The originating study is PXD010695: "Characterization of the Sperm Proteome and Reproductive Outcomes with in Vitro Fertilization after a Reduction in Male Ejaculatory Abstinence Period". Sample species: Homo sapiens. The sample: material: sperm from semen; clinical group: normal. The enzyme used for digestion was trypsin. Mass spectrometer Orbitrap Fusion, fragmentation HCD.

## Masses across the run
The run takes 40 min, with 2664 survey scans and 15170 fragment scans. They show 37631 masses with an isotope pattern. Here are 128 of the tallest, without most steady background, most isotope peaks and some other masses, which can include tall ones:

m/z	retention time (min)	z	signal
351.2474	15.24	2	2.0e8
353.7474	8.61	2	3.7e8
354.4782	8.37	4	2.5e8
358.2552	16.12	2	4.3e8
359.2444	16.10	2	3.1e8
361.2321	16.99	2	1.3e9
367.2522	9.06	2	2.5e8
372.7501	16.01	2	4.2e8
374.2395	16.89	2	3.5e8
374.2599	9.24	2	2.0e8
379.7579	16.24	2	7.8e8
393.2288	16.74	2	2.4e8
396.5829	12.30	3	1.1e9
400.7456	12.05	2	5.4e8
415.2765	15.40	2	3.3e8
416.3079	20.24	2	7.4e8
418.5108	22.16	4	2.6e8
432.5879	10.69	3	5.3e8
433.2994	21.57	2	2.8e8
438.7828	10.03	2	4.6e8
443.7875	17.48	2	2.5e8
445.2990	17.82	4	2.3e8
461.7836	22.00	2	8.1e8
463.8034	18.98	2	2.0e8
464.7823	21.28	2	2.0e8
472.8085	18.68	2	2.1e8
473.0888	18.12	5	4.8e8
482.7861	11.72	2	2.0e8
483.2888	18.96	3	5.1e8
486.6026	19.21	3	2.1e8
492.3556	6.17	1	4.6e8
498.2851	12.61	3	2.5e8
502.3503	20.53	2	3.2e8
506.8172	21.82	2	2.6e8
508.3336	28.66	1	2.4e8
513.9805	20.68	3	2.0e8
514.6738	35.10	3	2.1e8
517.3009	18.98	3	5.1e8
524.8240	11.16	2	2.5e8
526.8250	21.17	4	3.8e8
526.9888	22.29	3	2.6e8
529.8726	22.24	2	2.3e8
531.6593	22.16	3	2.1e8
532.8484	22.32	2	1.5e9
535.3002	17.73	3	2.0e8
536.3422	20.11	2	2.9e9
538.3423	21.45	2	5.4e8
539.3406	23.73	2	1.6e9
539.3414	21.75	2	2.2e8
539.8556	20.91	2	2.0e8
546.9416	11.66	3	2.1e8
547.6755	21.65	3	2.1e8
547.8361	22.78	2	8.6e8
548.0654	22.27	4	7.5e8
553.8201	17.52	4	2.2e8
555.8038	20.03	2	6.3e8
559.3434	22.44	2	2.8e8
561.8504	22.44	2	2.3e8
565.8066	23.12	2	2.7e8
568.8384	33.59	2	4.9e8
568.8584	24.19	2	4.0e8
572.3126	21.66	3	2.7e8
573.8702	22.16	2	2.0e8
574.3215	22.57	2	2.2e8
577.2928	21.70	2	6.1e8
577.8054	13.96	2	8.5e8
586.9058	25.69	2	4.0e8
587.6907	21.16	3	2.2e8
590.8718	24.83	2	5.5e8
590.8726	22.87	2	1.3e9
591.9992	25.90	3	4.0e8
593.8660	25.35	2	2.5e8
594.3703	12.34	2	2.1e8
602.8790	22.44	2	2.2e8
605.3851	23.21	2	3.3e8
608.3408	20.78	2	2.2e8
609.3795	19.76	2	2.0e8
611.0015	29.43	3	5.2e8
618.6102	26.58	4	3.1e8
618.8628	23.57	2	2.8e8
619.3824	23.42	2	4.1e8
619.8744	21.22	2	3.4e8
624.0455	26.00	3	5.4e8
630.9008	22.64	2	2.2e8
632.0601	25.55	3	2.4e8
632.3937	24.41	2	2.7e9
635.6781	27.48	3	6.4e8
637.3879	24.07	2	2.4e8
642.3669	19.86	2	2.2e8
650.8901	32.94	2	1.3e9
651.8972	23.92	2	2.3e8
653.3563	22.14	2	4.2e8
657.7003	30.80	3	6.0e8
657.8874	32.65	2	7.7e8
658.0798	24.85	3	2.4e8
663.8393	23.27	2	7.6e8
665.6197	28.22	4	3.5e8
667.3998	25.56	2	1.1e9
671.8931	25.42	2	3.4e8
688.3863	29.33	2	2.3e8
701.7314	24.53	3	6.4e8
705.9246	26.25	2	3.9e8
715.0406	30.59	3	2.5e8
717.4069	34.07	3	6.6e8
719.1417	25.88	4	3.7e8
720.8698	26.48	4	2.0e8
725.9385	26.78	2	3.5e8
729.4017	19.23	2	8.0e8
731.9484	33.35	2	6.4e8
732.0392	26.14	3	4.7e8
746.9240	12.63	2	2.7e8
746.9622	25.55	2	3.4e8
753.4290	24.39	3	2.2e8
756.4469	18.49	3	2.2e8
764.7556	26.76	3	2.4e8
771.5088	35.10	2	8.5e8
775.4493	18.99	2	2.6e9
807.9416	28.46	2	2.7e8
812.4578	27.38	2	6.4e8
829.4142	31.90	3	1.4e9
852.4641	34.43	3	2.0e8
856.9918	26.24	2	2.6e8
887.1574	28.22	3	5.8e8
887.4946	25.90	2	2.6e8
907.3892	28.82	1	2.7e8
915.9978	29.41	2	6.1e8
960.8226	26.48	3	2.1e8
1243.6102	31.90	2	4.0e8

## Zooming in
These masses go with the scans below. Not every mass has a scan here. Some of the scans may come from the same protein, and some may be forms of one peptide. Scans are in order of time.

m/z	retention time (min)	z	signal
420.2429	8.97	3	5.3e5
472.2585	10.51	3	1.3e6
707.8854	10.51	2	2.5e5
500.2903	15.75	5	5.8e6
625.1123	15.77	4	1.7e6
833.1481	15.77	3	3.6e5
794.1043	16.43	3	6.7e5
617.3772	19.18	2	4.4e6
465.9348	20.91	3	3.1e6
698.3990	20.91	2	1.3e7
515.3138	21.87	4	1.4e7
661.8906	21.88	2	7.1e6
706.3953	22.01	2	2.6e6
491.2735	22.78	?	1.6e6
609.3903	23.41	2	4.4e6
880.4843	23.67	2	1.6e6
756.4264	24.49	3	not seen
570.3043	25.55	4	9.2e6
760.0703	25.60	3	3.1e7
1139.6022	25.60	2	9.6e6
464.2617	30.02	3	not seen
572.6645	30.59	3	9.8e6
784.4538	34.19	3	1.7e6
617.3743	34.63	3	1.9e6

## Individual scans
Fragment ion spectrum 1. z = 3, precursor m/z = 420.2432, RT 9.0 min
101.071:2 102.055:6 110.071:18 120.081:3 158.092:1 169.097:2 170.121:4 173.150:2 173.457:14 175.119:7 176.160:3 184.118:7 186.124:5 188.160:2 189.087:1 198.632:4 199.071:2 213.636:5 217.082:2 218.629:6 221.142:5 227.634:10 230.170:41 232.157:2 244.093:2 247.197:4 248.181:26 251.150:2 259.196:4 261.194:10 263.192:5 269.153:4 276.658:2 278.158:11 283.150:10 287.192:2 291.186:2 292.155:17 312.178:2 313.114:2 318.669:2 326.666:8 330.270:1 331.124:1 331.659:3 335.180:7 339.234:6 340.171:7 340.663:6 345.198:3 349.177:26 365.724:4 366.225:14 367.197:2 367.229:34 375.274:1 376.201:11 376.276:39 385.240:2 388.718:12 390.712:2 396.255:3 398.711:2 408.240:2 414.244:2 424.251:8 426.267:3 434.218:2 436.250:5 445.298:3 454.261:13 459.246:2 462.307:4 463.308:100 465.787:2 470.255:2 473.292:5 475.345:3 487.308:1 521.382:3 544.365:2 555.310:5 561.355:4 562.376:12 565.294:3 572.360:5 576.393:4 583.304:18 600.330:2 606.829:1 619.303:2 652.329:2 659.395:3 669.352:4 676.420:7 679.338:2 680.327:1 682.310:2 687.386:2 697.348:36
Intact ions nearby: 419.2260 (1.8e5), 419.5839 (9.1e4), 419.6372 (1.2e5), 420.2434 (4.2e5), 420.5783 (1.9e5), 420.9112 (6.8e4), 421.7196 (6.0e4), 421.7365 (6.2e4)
Peak identities:
  463.308 y2
  230.170 whole tag
  376.276 y1
  697.348 b4
  367.229 b1
  349.177 b4++
  110.071 immonium H
  583.304 b3
  292.155 b3++
  454.261 b2
  562.376 y3
  227.634 b2++
  283.150 b3-H2O++
  184.118 b1++
  676.420 y4
  340.171 b4-H2O++
  218.629 b2-H2O++
  340.663 b4-NH3++
  102.055 immonium E
  339.234 a1
  436.250 b2-H2O
  555.310 a3
  669.352 a4
  426.267 a2
  565.294 b3-H2O
  445.298 y2-H2O
  659.395 y4-NH3
  217.082 internal SE
  199.071 internal SE-H2O
  398.711 b5++
  544.365 y3-H2O
  414.244 parent-H2O+++
  679.338 b4-H2O
  232.157 y2++
  313.114 internal SEN-H2O
  244.093 internal EN
  680.327 b4-NH3
  189.087 internal SE-CO
  331.124 internal SEN
Candidate: (+229.16)-HSENVSK(+229.16)
Probability: 0.99

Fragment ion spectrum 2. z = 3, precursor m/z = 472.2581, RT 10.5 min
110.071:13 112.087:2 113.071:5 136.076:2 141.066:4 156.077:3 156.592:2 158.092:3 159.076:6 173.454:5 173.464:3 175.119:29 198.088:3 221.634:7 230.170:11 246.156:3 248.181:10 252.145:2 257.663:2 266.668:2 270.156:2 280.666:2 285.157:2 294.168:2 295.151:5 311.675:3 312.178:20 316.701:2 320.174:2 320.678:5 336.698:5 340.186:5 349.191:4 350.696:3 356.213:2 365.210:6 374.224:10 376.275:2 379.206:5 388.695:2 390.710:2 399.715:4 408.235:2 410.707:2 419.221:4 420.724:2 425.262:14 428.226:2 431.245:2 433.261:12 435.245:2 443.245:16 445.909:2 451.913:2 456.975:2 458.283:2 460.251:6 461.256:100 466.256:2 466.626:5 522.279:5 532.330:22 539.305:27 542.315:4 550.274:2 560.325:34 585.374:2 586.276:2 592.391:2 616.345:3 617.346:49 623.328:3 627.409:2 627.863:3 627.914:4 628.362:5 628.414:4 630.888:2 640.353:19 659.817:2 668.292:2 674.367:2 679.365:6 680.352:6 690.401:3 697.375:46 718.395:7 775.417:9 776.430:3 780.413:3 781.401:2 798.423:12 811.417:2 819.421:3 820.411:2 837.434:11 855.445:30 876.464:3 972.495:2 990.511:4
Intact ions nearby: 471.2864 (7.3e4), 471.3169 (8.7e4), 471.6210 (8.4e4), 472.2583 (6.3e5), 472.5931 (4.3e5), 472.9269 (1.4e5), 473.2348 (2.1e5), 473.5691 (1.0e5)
Peak identities:
  461.256 b3
  617.346 b5
  697.375 y6
  560.325 b4
  855.445 y8
  175.119 y1
  539.305 y4
  532.330 a4
  312.178 y2
  640.353 y5
  443.245 b3-H2O
  425.262 y3
  110.071 immonium H
  798.423 y7
  433.261 a3
  230.170 whole tag
  837.434 y8-H2O
  374.224 b2
  775.417 b7
  718.395 b6
  679.365 y6-H2O
  680.352 y6-NH3
  159.076 internal GT
  320.678 y5++
  295.151 y2-NH3
  522.279 y4-NH3
  340.186 y6-H2O++
  419.221 y8-H2O++
  399.715 y7++
  349.191 y6++
  990.511 b9
  141.066 internal GT-H2O
  542.315 b4-H2O
  690.401 a6
  158.092 y1-NH3
  876.464 b8
  311.675 y5-H2O++
  623.328 y5-NH3
  780.413 y7-H2O
  466.256 parent-H2O+++
  294.168 y2-H2O
  781.401 y7-NH3
  972.495 b9-H2O
  156.592 y2++
  270.156 y4++
  390.710 y7-H2O++
  356.213 b2-H2O
  112.087 immonium R-NH3
  408.235 y3-NH3
  428.226 y8++
Candidate: (+229.16)-GSSVGTGTNLHR
Probability: 0.99

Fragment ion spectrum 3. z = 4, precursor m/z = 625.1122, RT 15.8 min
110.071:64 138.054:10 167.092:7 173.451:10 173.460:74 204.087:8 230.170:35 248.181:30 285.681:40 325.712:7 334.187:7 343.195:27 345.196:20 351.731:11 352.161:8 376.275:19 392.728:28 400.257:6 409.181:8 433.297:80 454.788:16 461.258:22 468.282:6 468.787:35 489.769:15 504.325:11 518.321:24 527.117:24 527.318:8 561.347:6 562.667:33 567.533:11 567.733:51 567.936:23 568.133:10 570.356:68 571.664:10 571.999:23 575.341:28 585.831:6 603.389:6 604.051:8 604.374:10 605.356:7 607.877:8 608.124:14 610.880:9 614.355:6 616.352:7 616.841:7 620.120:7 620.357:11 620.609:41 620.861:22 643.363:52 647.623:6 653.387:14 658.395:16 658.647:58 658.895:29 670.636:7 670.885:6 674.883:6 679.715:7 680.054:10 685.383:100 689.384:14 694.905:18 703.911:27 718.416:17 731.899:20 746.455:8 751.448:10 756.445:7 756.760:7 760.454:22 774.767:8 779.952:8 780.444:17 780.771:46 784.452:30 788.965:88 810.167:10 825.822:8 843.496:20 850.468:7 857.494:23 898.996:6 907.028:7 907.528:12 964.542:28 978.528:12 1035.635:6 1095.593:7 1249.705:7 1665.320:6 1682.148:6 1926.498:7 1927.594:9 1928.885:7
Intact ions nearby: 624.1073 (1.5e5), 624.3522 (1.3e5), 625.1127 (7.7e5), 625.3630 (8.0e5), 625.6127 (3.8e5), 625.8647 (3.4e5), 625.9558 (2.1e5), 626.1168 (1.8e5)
Peak identities:
  685.383 y4
  788.965 b11++
  433.297 y2
  570.356 y3
  110.071 immonium H
  643.363 b14+++
  620.609 parent-H2O++++
  285.681 y3++
  468.787 b4++
  230.170 whole tag
  784.452 y5
  392.728 y5++
  575.341 b6++
  964.542 b14++
  703.911 b9++
  343.195 y4++
  518.321 b5++
  571.999 b12+++
  857.494 b12++
  461.258 y6++
  760.454 b10++
  620.861 parent-H2O++++ M+1
  345.196 b1
  731.899 y12++
  376.275 y1
  694.905 b9-H2O++
  718.416 y16+++
  780.444 b11-NH3++
  489.769 y7++
  653.387 b8++
  907.528 b13++ M+1
  978.528 y7
  351.731 b2++
  751.448 b10-H2O++
  409.181 internal GHVD
  352.161 internal HVD
  779.952 b11-H2O++
  334.187 y4-H2O++
  907.028 b13++
  674.883 y11++
  1035.635 b5
  400.257 b3++
Candidate: (+229.16)-DK(+229.16)PHVNVGTIGHVDHGK(+229.16)
Probability: 0.99

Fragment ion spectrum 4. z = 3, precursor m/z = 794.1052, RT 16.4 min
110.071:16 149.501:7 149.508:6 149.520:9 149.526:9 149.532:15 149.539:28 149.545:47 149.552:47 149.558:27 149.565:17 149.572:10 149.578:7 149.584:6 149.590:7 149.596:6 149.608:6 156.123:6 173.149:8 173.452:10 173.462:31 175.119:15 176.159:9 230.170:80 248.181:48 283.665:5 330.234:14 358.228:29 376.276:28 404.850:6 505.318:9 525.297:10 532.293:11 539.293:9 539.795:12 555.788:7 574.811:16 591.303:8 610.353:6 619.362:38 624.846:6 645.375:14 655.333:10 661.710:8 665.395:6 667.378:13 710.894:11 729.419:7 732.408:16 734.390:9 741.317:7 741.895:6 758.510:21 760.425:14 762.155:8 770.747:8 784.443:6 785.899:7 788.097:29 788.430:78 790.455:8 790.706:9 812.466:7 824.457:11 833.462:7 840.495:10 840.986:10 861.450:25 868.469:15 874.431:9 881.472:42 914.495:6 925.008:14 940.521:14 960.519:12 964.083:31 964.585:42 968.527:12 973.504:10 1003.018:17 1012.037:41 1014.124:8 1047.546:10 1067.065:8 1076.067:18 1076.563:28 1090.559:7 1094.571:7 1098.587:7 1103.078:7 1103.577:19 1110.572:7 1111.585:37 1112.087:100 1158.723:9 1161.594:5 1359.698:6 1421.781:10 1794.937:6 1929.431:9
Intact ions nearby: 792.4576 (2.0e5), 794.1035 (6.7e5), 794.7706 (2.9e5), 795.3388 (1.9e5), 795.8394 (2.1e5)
Peak identities:
  230.170 whole tag
  788.430 parent-NH3+++
  881.472 b13++
  1012.037 y15++
  619.362 y3
  788.097 parent-H2O+++
  358.228 b1
  376.276 y1
  861.450 b6
  1003.018 b15++
  732.408 b5
  868.469 y12++
  645.375 b4
  925.008 y13++
  330.234 a1
  760.425 y10++
  667.378 y8++
  960.519 b7
  968.527 y14++
  710.894 y9++
  532.293 b3
  1047.546 b8
  734.390 y4
  505.318 y2
  833.462 a6
  610.353 y6++
  1161.594 b10
Candidate: (+229.16)-QSSLSEVSGGQK(+229.16)DNEK(+229.16)
Probability: 0.99

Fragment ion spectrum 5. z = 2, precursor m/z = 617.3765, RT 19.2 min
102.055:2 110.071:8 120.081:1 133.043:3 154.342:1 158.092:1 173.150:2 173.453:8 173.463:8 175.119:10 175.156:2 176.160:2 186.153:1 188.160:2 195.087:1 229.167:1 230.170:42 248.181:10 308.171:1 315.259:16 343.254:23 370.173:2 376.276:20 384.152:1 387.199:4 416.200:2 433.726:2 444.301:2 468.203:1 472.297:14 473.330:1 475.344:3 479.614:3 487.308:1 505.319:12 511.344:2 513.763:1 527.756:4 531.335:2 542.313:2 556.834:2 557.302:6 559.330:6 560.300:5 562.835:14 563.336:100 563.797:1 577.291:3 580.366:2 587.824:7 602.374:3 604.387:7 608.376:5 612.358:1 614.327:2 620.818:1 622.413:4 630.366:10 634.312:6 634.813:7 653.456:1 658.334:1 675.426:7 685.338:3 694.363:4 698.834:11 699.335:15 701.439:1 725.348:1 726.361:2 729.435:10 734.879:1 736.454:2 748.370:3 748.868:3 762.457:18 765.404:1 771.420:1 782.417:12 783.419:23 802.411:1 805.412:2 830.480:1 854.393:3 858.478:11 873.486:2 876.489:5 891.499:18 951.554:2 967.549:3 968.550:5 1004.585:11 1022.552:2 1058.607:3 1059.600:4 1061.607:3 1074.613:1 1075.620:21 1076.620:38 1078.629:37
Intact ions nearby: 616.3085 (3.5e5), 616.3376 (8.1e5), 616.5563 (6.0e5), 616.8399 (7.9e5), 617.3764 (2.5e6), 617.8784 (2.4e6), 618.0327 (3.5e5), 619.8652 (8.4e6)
Peak identities:
  230.170 whole tag
  343.254 b1
  376.276 y1
  891.499 y6
  762.457 y5
  315.259 a1
  472.297 b2
  505.319 y2
  858.478 b6
  630.366 b4
  729.435 b5
  675.426 y4
  604.387 y3
  559.330 b3
  608.376 parent-H2O++
  602.374 a4
  444.301 a2
  102.055 immonium E
  873.486 y6-H2O
  531.335 a3
  830.480 a6
  701.439 a5
  487.308 y2-H2O
  612.358 b4-H2O
Candidate: (+229.16)-LESAVEK(+229.16)
Probability: 0.99

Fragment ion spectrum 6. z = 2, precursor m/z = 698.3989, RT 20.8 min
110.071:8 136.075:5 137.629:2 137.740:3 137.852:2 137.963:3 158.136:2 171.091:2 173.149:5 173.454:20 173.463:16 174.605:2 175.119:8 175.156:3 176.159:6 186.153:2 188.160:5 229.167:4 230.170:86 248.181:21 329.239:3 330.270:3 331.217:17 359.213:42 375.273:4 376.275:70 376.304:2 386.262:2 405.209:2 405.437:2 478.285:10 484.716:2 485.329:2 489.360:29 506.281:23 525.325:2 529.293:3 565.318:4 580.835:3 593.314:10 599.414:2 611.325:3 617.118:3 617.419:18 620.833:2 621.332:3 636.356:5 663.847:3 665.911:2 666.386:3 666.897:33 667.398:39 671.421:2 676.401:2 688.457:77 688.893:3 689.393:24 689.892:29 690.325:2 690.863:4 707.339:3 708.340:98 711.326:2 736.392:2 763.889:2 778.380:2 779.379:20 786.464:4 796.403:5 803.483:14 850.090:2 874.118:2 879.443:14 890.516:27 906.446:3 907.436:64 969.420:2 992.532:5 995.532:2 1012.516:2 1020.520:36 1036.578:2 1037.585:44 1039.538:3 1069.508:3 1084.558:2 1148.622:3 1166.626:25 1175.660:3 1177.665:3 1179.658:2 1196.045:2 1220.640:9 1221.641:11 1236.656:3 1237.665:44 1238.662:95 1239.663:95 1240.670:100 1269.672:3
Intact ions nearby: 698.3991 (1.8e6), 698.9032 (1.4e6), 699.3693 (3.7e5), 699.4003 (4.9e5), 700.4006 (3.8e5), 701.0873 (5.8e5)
Peak identities:
  708.340 b4
  230.170 whole tag
  688.457 y4
  376.275 y1
  907.436 b6
  1037.585 y7
  359.213 b1
  1020.520 b7
  689.892 parent-H2O++ M+1
  489.360 y2
  890.516 y6
  689.393 parent-H2O++
  506.281 b2
  779.379 b5
  617.419 y3
  331.217 a1
  803.483 y5
  879.443 a6
  593.314 b3
  478.285 a2
  992.532 a7
  565.318 a3
  690.325 b4-H2O
Candidate: (+229.16)-EFSDAQIK(+229.16)
Probability: 0.99

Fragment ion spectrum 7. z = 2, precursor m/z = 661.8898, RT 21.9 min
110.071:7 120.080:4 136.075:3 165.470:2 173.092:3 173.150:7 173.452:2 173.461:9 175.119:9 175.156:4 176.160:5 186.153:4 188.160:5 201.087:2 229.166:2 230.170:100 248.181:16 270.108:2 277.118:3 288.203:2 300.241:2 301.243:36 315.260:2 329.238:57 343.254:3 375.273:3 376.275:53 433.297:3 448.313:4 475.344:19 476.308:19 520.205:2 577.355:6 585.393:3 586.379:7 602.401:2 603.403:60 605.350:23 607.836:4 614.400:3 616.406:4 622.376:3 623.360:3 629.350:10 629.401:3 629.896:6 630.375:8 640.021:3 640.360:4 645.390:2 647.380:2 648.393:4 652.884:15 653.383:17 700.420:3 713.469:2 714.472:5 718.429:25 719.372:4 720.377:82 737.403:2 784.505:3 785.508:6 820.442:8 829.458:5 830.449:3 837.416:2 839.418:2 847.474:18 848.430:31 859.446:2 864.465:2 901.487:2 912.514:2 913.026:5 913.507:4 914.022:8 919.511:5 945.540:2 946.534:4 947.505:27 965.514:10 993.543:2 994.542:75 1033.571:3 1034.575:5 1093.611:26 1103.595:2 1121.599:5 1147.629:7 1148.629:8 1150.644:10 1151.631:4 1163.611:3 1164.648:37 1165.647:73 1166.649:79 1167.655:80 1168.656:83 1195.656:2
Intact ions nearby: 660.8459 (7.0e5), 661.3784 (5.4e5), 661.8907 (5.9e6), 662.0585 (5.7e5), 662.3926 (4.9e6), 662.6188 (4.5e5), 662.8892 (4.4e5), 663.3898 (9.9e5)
Peak identities:
  230.170 whole tag
  720.377 b4
  994.542 y6
  603.403 y3
  329.238 b1
  376.275 y1
  301.243 a1
  848.430 b5
  947.505 b6
  718.429 y4
  605.350 b3
  475.344 y2
  476.308 b2
  847.474 y5
  653.383 parent-NH3++
  652.884 parent-H2O++
  820.442 a5
  586.379 y3-NH3
  577.355 a3
  829.458 y5-H2O
  919.511 a6
  448.313 a2
  120.080 immonium F
  585.393 y3-H2O
  700.420 y4-H2O
  830.449 y5-NH3
  277.118 internal FE
  520.205 internal FEDQ
Candidate: (+229.16)-VFEDQVK(+229.16)
Probability: 0.99

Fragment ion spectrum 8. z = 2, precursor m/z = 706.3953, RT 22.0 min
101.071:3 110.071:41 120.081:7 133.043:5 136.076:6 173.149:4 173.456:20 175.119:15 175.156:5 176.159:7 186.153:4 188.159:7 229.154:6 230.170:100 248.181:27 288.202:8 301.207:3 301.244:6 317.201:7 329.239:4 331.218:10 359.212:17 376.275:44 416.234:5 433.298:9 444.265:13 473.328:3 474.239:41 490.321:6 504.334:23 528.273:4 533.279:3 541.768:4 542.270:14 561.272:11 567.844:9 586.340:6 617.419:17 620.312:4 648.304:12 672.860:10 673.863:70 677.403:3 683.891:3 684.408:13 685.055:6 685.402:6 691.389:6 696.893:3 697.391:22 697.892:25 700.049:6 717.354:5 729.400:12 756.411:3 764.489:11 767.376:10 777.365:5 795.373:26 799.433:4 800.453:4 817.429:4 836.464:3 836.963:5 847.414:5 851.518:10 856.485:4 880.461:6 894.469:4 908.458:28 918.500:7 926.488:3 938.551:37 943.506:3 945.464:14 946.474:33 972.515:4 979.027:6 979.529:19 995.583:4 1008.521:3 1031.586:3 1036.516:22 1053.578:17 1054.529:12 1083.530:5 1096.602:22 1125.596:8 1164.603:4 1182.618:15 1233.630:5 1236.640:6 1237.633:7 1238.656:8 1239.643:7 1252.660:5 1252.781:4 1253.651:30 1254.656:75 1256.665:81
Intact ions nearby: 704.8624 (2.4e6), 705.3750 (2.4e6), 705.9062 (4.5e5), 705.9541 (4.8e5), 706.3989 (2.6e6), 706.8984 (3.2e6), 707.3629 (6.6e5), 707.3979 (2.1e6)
Peak identities:
  230.170 whole tag
  376.275 y1
  474.239 b2
  938.551 y6
  908.458 b6
  795.373 b5
  697.892 parent-H2O++ M+1
  504.334 y2
  1036.516 b7
  697.391 parent-H2O++
  617.419 y3
  1053.578 y7
  359.212 b1
  648.304 b4
  561.272 b3
  764.489 y4
  767.376 a5
  851.518 y5
  331.218 a1
  120.081 immonium F
  880.461 a6
  777.365 b5-H2O
  620.312 a4
  101.071 immonium Q
  1008.521 a7
  533.279 a3
Candidate: (+229.16)-EDSSFLQK(+229.16)
Probability: 0.99

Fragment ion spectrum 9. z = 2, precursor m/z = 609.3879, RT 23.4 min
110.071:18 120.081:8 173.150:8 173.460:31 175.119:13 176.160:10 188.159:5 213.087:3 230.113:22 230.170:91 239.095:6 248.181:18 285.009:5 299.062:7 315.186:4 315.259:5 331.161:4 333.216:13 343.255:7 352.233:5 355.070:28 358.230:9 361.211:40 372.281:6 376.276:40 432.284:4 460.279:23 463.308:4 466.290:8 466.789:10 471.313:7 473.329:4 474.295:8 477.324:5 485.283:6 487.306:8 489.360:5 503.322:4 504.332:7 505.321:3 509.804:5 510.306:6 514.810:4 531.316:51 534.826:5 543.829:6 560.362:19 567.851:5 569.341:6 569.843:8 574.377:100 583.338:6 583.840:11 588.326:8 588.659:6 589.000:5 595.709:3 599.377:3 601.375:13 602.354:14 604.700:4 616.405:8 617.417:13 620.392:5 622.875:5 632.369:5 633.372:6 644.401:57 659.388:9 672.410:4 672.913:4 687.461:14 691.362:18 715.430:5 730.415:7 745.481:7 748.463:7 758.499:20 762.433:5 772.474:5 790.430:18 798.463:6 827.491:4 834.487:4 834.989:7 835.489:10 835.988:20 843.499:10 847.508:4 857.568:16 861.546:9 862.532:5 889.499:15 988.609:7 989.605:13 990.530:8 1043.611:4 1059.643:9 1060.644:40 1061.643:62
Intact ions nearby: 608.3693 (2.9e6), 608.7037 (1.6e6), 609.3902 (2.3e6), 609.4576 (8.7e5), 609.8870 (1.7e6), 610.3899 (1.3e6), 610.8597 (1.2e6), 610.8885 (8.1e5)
Peak identities:
  574.377 y3
  230.170 whole tag
  644.401 b4
  531.316 b3
  376.276 y1
  361.211 b1
  460.279 b2
  758.499 y5
  857.568 y6
  687.461 y4
  333.216 a1
  616.405 a4
  477.324 y2
  432.284 a2
  503.322 a3
Candidate: (+229.16)-MVAIPTK(+229.16)
Probability: 0.99

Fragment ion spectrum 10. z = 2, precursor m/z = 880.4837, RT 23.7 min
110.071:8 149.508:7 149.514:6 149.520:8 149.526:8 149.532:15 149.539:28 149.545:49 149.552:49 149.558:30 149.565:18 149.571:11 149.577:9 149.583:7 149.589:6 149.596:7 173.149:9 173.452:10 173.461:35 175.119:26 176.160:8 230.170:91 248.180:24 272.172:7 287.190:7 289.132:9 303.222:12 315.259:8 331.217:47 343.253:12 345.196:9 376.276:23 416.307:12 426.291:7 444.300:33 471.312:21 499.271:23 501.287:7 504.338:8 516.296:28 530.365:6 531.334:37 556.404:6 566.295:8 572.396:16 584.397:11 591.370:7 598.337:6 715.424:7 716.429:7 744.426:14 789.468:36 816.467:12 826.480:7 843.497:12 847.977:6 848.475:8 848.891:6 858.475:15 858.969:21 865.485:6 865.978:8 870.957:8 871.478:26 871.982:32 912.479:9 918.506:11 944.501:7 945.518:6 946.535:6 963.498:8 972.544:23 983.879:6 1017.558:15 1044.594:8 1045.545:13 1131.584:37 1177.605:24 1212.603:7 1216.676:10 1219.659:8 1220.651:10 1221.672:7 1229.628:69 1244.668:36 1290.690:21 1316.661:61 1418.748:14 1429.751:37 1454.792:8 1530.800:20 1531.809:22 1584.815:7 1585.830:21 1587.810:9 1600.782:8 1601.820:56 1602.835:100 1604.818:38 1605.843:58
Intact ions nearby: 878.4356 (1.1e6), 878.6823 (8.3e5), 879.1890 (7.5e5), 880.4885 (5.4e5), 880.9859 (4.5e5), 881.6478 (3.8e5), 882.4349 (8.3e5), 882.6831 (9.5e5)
Peak identities:
  230.170 whole tag
  1229.628 y11
  1316.661 y12
  331.217 b1
  1131.584 b9
  531.334 b3
  1429.751 y13
  1244.668 b10
  444.300 b2
  871.982 parent-H2O++ M+1
  516.296 y4
  871.478 parent-H2O++
  175.119 y1
  499.271 y4-NH3
  1045.545 y9
  816.467 b6
  303.222 a1
  416.307 a2
  1216.676 a10
  289.132 y2-NH3
  1454.792 b12
  944.501 y8
  426.291 b2-H2O
  1212.603 y11-NH3
  715.424 b5
Candidate: (+229.16)-TISPSTSNNIPLMR
Probability: 0.99

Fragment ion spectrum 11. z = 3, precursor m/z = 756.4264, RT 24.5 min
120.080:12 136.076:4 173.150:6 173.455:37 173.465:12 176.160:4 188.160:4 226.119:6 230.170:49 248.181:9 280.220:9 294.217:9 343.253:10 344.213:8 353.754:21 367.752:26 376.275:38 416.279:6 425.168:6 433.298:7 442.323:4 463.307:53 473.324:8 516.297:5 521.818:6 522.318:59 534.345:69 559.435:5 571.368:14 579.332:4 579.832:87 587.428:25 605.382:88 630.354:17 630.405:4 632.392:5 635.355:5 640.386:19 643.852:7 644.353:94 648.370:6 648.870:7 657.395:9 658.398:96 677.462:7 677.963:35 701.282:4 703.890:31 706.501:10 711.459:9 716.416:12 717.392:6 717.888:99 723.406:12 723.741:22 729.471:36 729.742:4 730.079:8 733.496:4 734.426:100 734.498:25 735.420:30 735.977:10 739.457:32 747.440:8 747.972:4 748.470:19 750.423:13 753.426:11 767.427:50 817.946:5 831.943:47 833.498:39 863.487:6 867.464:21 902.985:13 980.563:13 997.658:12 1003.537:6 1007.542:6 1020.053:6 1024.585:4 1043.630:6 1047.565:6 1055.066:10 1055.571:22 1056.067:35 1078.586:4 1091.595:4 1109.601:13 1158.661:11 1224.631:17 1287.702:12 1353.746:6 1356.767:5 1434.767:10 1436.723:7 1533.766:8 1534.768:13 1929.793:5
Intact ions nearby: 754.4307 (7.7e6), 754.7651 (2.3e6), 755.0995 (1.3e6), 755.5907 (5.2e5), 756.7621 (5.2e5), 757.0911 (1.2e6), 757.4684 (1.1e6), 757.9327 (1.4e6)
Peak identities:
  734.426 y5
  717.888 b8++
  644.353 b7++
  605.382 y4
  579.832 b6++
  534.345 y3
  522.318 b5++
  463.307 y2
  767.427 b9++
  230.170 whole tag
  831.943 b10++
  833.498 y6
  376.275 y1
  367.752 b2++
  587.428 b1
  734.498 b2
  867.464 b11++
  1224.631 y9
  1109.601 y8
  980.563 y7
  902.985 b12++
  1534.768 y12 M+1
  750.423 parent-H2O+++
  716.416 y5-H2O
  1287.702 b7
  120.080 immonium F
  1158.661 b6
  706.501 a2
  1434.767 b8
  294.217 b1++
  1533.766 y12
  1436.723 y11
  717.392 y5-NH3
  1043.630 b5
  425.168 internal PPDD
  416.279 b3++
  559.435 a1
  635.355 b7-H2O++
  1091.595 y8-H2O
  701.282 internal PPDDEF
Candidate: (+229.16)-K(+229.16)FPPDDEFVEAASK(+229.16)
Probability: 0.99

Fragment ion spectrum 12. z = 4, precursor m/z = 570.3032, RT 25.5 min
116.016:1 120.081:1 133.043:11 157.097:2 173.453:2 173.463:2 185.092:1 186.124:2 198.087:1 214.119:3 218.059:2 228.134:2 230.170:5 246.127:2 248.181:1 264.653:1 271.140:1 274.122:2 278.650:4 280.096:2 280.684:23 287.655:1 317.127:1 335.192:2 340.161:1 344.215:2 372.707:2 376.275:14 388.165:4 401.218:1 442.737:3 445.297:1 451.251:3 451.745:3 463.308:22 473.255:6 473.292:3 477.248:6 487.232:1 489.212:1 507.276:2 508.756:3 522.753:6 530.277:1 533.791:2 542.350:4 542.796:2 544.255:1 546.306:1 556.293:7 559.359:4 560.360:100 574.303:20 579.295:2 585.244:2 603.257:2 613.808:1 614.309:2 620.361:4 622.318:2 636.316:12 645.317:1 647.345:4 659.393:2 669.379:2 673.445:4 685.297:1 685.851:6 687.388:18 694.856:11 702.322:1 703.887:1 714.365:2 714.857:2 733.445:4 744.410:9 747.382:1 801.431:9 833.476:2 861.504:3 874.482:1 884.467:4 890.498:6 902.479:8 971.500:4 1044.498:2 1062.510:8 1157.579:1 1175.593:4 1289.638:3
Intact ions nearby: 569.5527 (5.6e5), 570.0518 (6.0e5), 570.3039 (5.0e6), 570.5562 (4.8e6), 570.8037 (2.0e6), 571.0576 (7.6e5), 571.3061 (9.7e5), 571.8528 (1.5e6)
Peak identities:
  560.360 y3
  280.684 y3++
  463.308 y2
  574.303 b3
  687.388 b4
  376.275 y1
  133.043 immonium C(cam)
  744.410 b5
  801.431 b6
  902.479 b7
  1062.510 b8
  556.293 b3-H2O
  473.255 b2
  890.498 y6
  230.170 whole tag
  884.467 b7-H2O
  673.445 y4
  1175.593 b9
  388.165 internal C(+57.02)LN
  542.350 y3-H2O
  1289.638 b10
  214.119 internal NV
  246.127 internal C(+57.02)L-CO
  218.059 internal GC(+57.02)
  228.134 internal LN
  659.393 a4
  186.124 internal NV-CO
  344.215 b1
  669.379 b4-H2O
  157.097 internal VG
  1044.498 b8-H2O
  274.122 internal C(+57.02)L
  833.476 y5
  445.297 y2-H2O
  317.127 internal VGC(+57.02)
  874.482 a7
  271.140 internal NVG
  489.212 internal TC(+57.02)LN
  1157.579 b9-H2O
  546.306 a3
  487.232 internal C(+57.02)LNV
  185.092 internal PS
Candidate: (+229.16)-NETLGGTC(+57.02)LNVGC(+57.02)IPSK(+229.16)
Probability: 0.99

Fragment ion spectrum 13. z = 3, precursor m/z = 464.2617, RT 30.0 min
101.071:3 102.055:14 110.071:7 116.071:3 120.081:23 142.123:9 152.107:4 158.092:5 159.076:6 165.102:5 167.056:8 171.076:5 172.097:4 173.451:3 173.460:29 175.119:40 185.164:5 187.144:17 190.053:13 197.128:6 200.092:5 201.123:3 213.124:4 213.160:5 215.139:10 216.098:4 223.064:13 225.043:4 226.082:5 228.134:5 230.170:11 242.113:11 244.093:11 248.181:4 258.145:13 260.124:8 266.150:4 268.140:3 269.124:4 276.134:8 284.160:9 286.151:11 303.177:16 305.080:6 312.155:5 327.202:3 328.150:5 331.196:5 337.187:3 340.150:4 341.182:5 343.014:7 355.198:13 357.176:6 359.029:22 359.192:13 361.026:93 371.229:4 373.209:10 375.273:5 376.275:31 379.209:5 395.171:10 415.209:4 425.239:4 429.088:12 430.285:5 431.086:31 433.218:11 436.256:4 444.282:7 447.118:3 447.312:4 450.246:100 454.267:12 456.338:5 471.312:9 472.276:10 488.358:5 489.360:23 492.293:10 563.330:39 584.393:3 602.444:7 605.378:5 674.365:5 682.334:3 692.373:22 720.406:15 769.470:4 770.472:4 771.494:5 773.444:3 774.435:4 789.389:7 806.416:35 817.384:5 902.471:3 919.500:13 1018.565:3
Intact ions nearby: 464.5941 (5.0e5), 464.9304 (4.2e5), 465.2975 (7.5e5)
Peak identities:
  450.246 y3
  175.119 y1
  563.330 y4
  806.416 y6
  120.081 immonium F
  692.373 y5
  187.144 a2
  303.177 y2
  102.055 immonium E
  258.145 internal SAV
  359.192 internal TSAV
  355.198 b4-H2O
  919.500 y7
  454.267 b5-H2O
  286.151 y2-NH3
  433.218 y3-NH3
  242.113 internal TSA-H2O
  373.209 b4
  215.139 b2
  472.276 b5
  284.160 b3-H2O
  260.124 internal TSA
  789.389 y6-NH3
  444.282 a5
  357.176 internal INE
  197.128 b2-H2O
  674.365 y5-H2O
  158.092 y1-NH3
  371.229 internal SAVI
  902.471 y7-NH3
  327.202 internal VIN
  1018.565 y8
  101.071 immonium Q
Candidate: LTSAVINEIFQR
Probability: 0.99

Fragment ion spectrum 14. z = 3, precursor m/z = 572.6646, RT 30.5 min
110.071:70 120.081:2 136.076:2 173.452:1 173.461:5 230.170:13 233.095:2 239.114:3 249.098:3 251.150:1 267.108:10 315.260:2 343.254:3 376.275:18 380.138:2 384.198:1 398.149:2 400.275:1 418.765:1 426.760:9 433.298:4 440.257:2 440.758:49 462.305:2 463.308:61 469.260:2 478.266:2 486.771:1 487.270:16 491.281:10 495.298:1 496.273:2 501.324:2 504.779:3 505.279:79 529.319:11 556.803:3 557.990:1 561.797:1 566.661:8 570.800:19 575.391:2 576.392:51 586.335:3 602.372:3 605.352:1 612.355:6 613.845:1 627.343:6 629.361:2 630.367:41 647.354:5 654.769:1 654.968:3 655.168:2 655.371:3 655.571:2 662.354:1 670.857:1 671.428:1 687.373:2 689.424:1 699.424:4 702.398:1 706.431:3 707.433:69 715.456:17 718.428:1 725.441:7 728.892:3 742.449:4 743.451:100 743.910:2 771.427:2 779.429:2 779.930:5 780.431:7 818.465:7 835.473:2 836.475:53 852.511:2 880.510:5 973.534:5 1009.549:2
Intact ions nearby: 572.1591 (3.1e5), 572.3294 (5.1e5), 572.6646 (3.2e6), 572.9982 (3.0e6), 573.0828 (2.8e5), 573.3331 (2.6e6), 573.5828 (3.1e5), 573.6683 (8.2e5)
Peak identities:
  743.451 b5
  505.279 b7++
  110.071 immonium H
  707.433 y4
  463.308 y2
  836.475 y5
  576.392 y3
  440.758 b6++
  630.367 b4
  570.800 b8++
  376.275 y1
  715.456 a5
  487.270 y6++
  230.170 whole tag
  529.319 b3
  267.108 internal HE
  566.661 parent-H2O+++
  725.441 b5-H2O
  818.465 y5-H2O
  627.343 b9++
  612.355 b4-H2O
  973.534 y6
  880.510 b6
  602.372 a4
  343.254 b1
  249.098 internal HE-H2O
  239.114 internal HE-CO
  380.138 internal HEM-H2O
  1009.549 b7
  501.324 a3
  852.511 a6
  496.273 b7-H2O++
  398.149 internal HEM
  315.260 a1
  478.266 y6-H2O++
  687.373 y10++
  400.275 b2
  670.857 b10++
  689.424 y4-H2O
  251.150 internal LH
  561.797 b8-H2O++
Candidate: (+229.16)-IGETLHEMLSK(+229.16)
Probability: 0.99

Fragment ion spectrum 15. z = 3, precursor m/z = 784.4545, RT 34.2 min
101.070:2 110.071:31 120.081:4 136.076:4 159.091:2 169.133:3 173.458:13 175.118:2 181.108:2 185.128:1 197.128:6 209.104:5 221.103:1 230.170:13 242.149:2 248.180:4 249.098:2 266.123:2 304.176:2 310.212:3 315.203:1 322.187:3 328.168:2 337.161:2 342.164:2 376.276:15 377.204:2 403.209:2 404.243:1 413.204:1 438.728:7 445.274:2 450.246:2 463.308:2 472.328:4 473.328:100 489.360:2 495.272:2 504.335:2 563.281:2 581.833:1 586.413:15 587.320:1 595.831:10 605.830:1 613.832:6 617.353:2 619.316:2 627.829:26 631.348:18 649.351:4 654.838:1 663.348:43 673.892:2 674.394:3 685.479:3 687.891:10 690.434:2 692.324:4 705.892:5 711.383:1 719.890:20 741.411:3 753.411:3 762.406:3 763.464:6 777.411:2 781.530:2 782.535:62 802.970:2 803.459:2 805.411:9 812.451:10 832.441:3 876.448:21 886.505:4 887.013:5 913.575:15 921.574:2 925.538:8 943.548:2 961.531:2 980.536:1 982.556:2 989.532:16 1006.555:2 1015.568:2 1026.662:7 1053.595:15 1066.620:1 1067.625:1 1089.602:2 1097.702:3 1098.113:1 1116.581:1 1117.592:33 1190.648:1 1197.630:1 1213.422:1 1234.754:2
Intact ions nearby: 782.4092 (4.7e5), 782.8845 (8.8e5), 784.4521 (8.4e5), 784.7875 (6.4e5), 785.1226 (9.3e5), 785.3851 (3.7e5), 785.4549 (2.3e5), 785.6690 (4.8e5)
Peak identities:
  473.328 y2
  782.535 y5
  663.348 b9++
  1117.592 b7
  110.071 immonium H
  627.829 b8++
  876.448 b5
  719.890 b10++
  989.532 b6
  1053.595 b7-CH4SO
  586.413 y3
  376.276 y1
  913.575 y6
  230.170 whole tag
  812.451 b5-CH4SO
  805.411 b4
  925.538 b6-CH4SO
  1026.662 y7
  197.128 internal PV
  209.104 internal HA
  692.324 b3
  1097.702 y8
  685.479 y4
  322.187 internal HAL
  741.411 b4-CH4SO
  310.212 internal PVI
  169.133 internal PV-CO
  328.168 internal MPV
  101.070 immonium Q
  181.108 internal HA-CO
  242.149 internal IQ
  337.161 internal QHA
  1089.602 a7
  450.246 internal AIQH
  377.204 b1
  777.411 a4
  961.531 a6
  619.316 b8-NH3++
  563.281 b2
  1234.754 y9
  266.123 internal QH
  159.091 immonium W
  185.128 internal IA
  711.383 b10-NH3++
  1190.648 b8-CH4SO
  654.838 b9-NH3++
Candidate: (+229.16)-M(+15.99)WEIAIQHALMPVIPK(+229.16)
Probability: 0.99

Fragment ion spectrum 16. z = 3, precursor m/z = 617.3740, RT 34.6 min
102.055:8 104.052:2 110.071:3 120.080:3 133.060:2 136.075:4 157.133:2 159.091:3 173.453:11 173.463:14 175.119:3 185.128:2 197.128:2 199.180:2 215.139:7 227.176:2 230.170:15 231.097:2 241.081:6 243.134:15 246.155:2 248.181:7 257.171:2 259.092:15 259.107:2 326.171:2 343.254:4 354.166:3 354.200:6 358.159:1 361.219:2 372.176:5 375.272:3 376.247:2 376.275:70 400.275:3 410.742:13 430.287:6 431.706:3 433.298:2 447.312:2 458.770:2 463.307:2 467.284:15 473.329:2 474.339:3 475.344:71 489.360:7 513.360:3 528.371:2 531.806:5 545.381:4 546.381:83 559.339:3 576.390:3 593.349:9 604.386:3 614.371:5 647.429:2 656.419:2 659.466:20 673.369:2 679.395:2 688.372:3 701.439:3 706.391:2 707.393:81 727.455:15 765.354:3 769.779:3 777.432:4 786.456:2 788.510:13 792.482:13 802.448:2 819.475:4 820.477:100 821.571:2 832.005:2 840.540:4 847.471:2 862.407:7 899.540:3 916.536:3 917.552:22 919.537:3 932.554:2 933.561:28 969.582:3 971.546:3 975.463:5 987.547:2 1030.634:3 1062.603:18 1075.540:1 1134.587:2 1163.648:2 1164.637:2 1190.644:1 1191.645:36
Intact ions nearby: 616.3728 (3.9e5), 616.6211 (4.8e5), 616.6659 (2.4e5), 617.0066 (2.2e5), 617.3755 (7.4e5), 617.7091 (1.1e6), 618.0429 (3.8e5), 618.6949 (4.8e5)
Peak identities:
  820.477 b5
  546.381 y3
  707.393 b4
  475.344 y2
  376.275 y1
  1191.645 b8
  933.561 b6
  917.552 y6
  659.466 y4
  1062.603 b7
  259.092 internal EE
  230.170 whole tag
  243.134 internal IE
  788.510 y5
  792.482 a5
  593.349 b3
  102.055 immonium E
  215.139 internal IE-CO
  430.287 b2
  241.081 internal EE-H2O
  372.176 internal IEE
  343.254 b1
  136.075 immonium Y
  899.540 y6-H2O
  1030.634 y7
  354.166 internal IEE-H2O
  916.536 b6-NH3
  185.128 internal IA
  1163.648 a8
  157.133 internal IA-CO
  231.097 internal EE-CO
  227.176 internal II
  199.180 internal II-CO
  679.395 a4
  528.371 y3-H2O
Candidate: (+229.16)-LSYNIIEEIAVK(+229.16)
Probability: 0.99

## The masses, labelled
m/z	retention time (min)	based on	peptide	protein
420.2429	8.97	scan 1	(+229.16)-HSENVSK(+229.16)	FSIP2
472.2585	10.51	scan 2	(+229.16)-GSSVGTGTNLHR	PRKD1
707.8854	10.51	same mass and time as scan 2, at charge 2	(+229.16)-GSSVGTGTNLHR	PRKD1
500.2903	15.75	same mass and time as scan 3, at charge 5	(+229.16)-DK(+229.16)PHVNVGTIGHVDHGK(+229.16)	TUFM
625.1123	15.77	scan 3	(+229.16)-DK(+229.16)PHVNVGTIGHVDHGK(+229.16)	TUFM
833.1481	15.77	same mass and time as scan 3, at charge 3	(+229.16)-DK(+229.16)PHVNVGTIGHVDHGK(+229.16)	TUFM
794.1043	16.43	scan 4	(+229.16)-QSSLSEVSGGQK(+229.16)DNEK(+229.16)	FSIP2
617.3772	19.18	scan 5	(+229.16)-LESAVEK(+229.16)	FSIP2
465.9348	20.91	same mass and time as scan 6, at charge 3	(+229.16)-EFSDAQIK(+229.16)	FSIP2
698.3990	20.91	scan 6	(+229.16)-EFSDAQIK(+229.16)	FSIP2
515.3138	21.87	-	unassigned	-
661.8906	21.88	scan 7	(+229.16)-VFEDQVK(+229.16)	FSIP2
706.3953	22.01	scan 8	(+229.16)-EDSSFLQK(+229.16)	FSIP2
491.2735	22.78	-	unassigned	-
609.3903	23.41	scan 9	(+229.16)-MVAIPTK(+229.16)	FSIP2
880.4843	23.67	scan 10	(+229.16)-TISPSTSNNIPLMR	PRKD1 (or a close relative)
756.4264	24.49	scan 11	(+229.16)-K(+229.16)FPPDDEFVEAASK(+229.16)	FSIP2
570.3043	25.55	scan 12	(+229.16)-NETLGGTC(+57.02)LNVGC(+57.02)IPSK(+229.16)	DLD
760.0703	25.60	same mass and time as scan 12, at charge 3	(+229.16)-NETLGGTC(+57.02)LNVGC(+57.02)IPSK(+229.16)	DLD
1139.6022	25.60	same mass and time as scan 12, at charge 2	(+229.16)-NETLGGTC(+57.02)LNVGC(+57.02)IPSK(+229.16)	DLD
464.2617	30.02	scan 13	LTSAVINEIFQR	FSIP2
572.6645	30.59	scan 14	(+229.16)-IGETLHEMLSK(+229.16)	FSIP2
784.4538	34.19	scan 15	(+229.16)-M(+15.99)WEIAIQHALMPVIPK(+229.16)	PRKD1
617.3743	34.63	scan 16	(+229.16)-LSYNIIEEIAVK(+229.16)	FSIP2

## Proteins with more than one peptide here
- Scans 1, 4, 5, 6, 7, 8, 9, 11, 13, 14 and 16: 11 peptides of Fibrous sheath-interacting protein 2 (FSIP2, Q5CZC0). These scans cover residues 766-772, 1436-1446, 3364-3379, 3405-3412, 3582-3588, 5143-5156, 5532-5538, 5838-5845, 5949-5960, 6174-6185 and 6682-6688 of its 6907 residues.
- Scans 2, 10 and 15: 3 peptides of Serine/threonine-protein kinase D1 (PRKD1, Q15139). These scans cover residues 395-408 and 531-558 of its 912 residues. 1 of the peptides could also come from a close relative.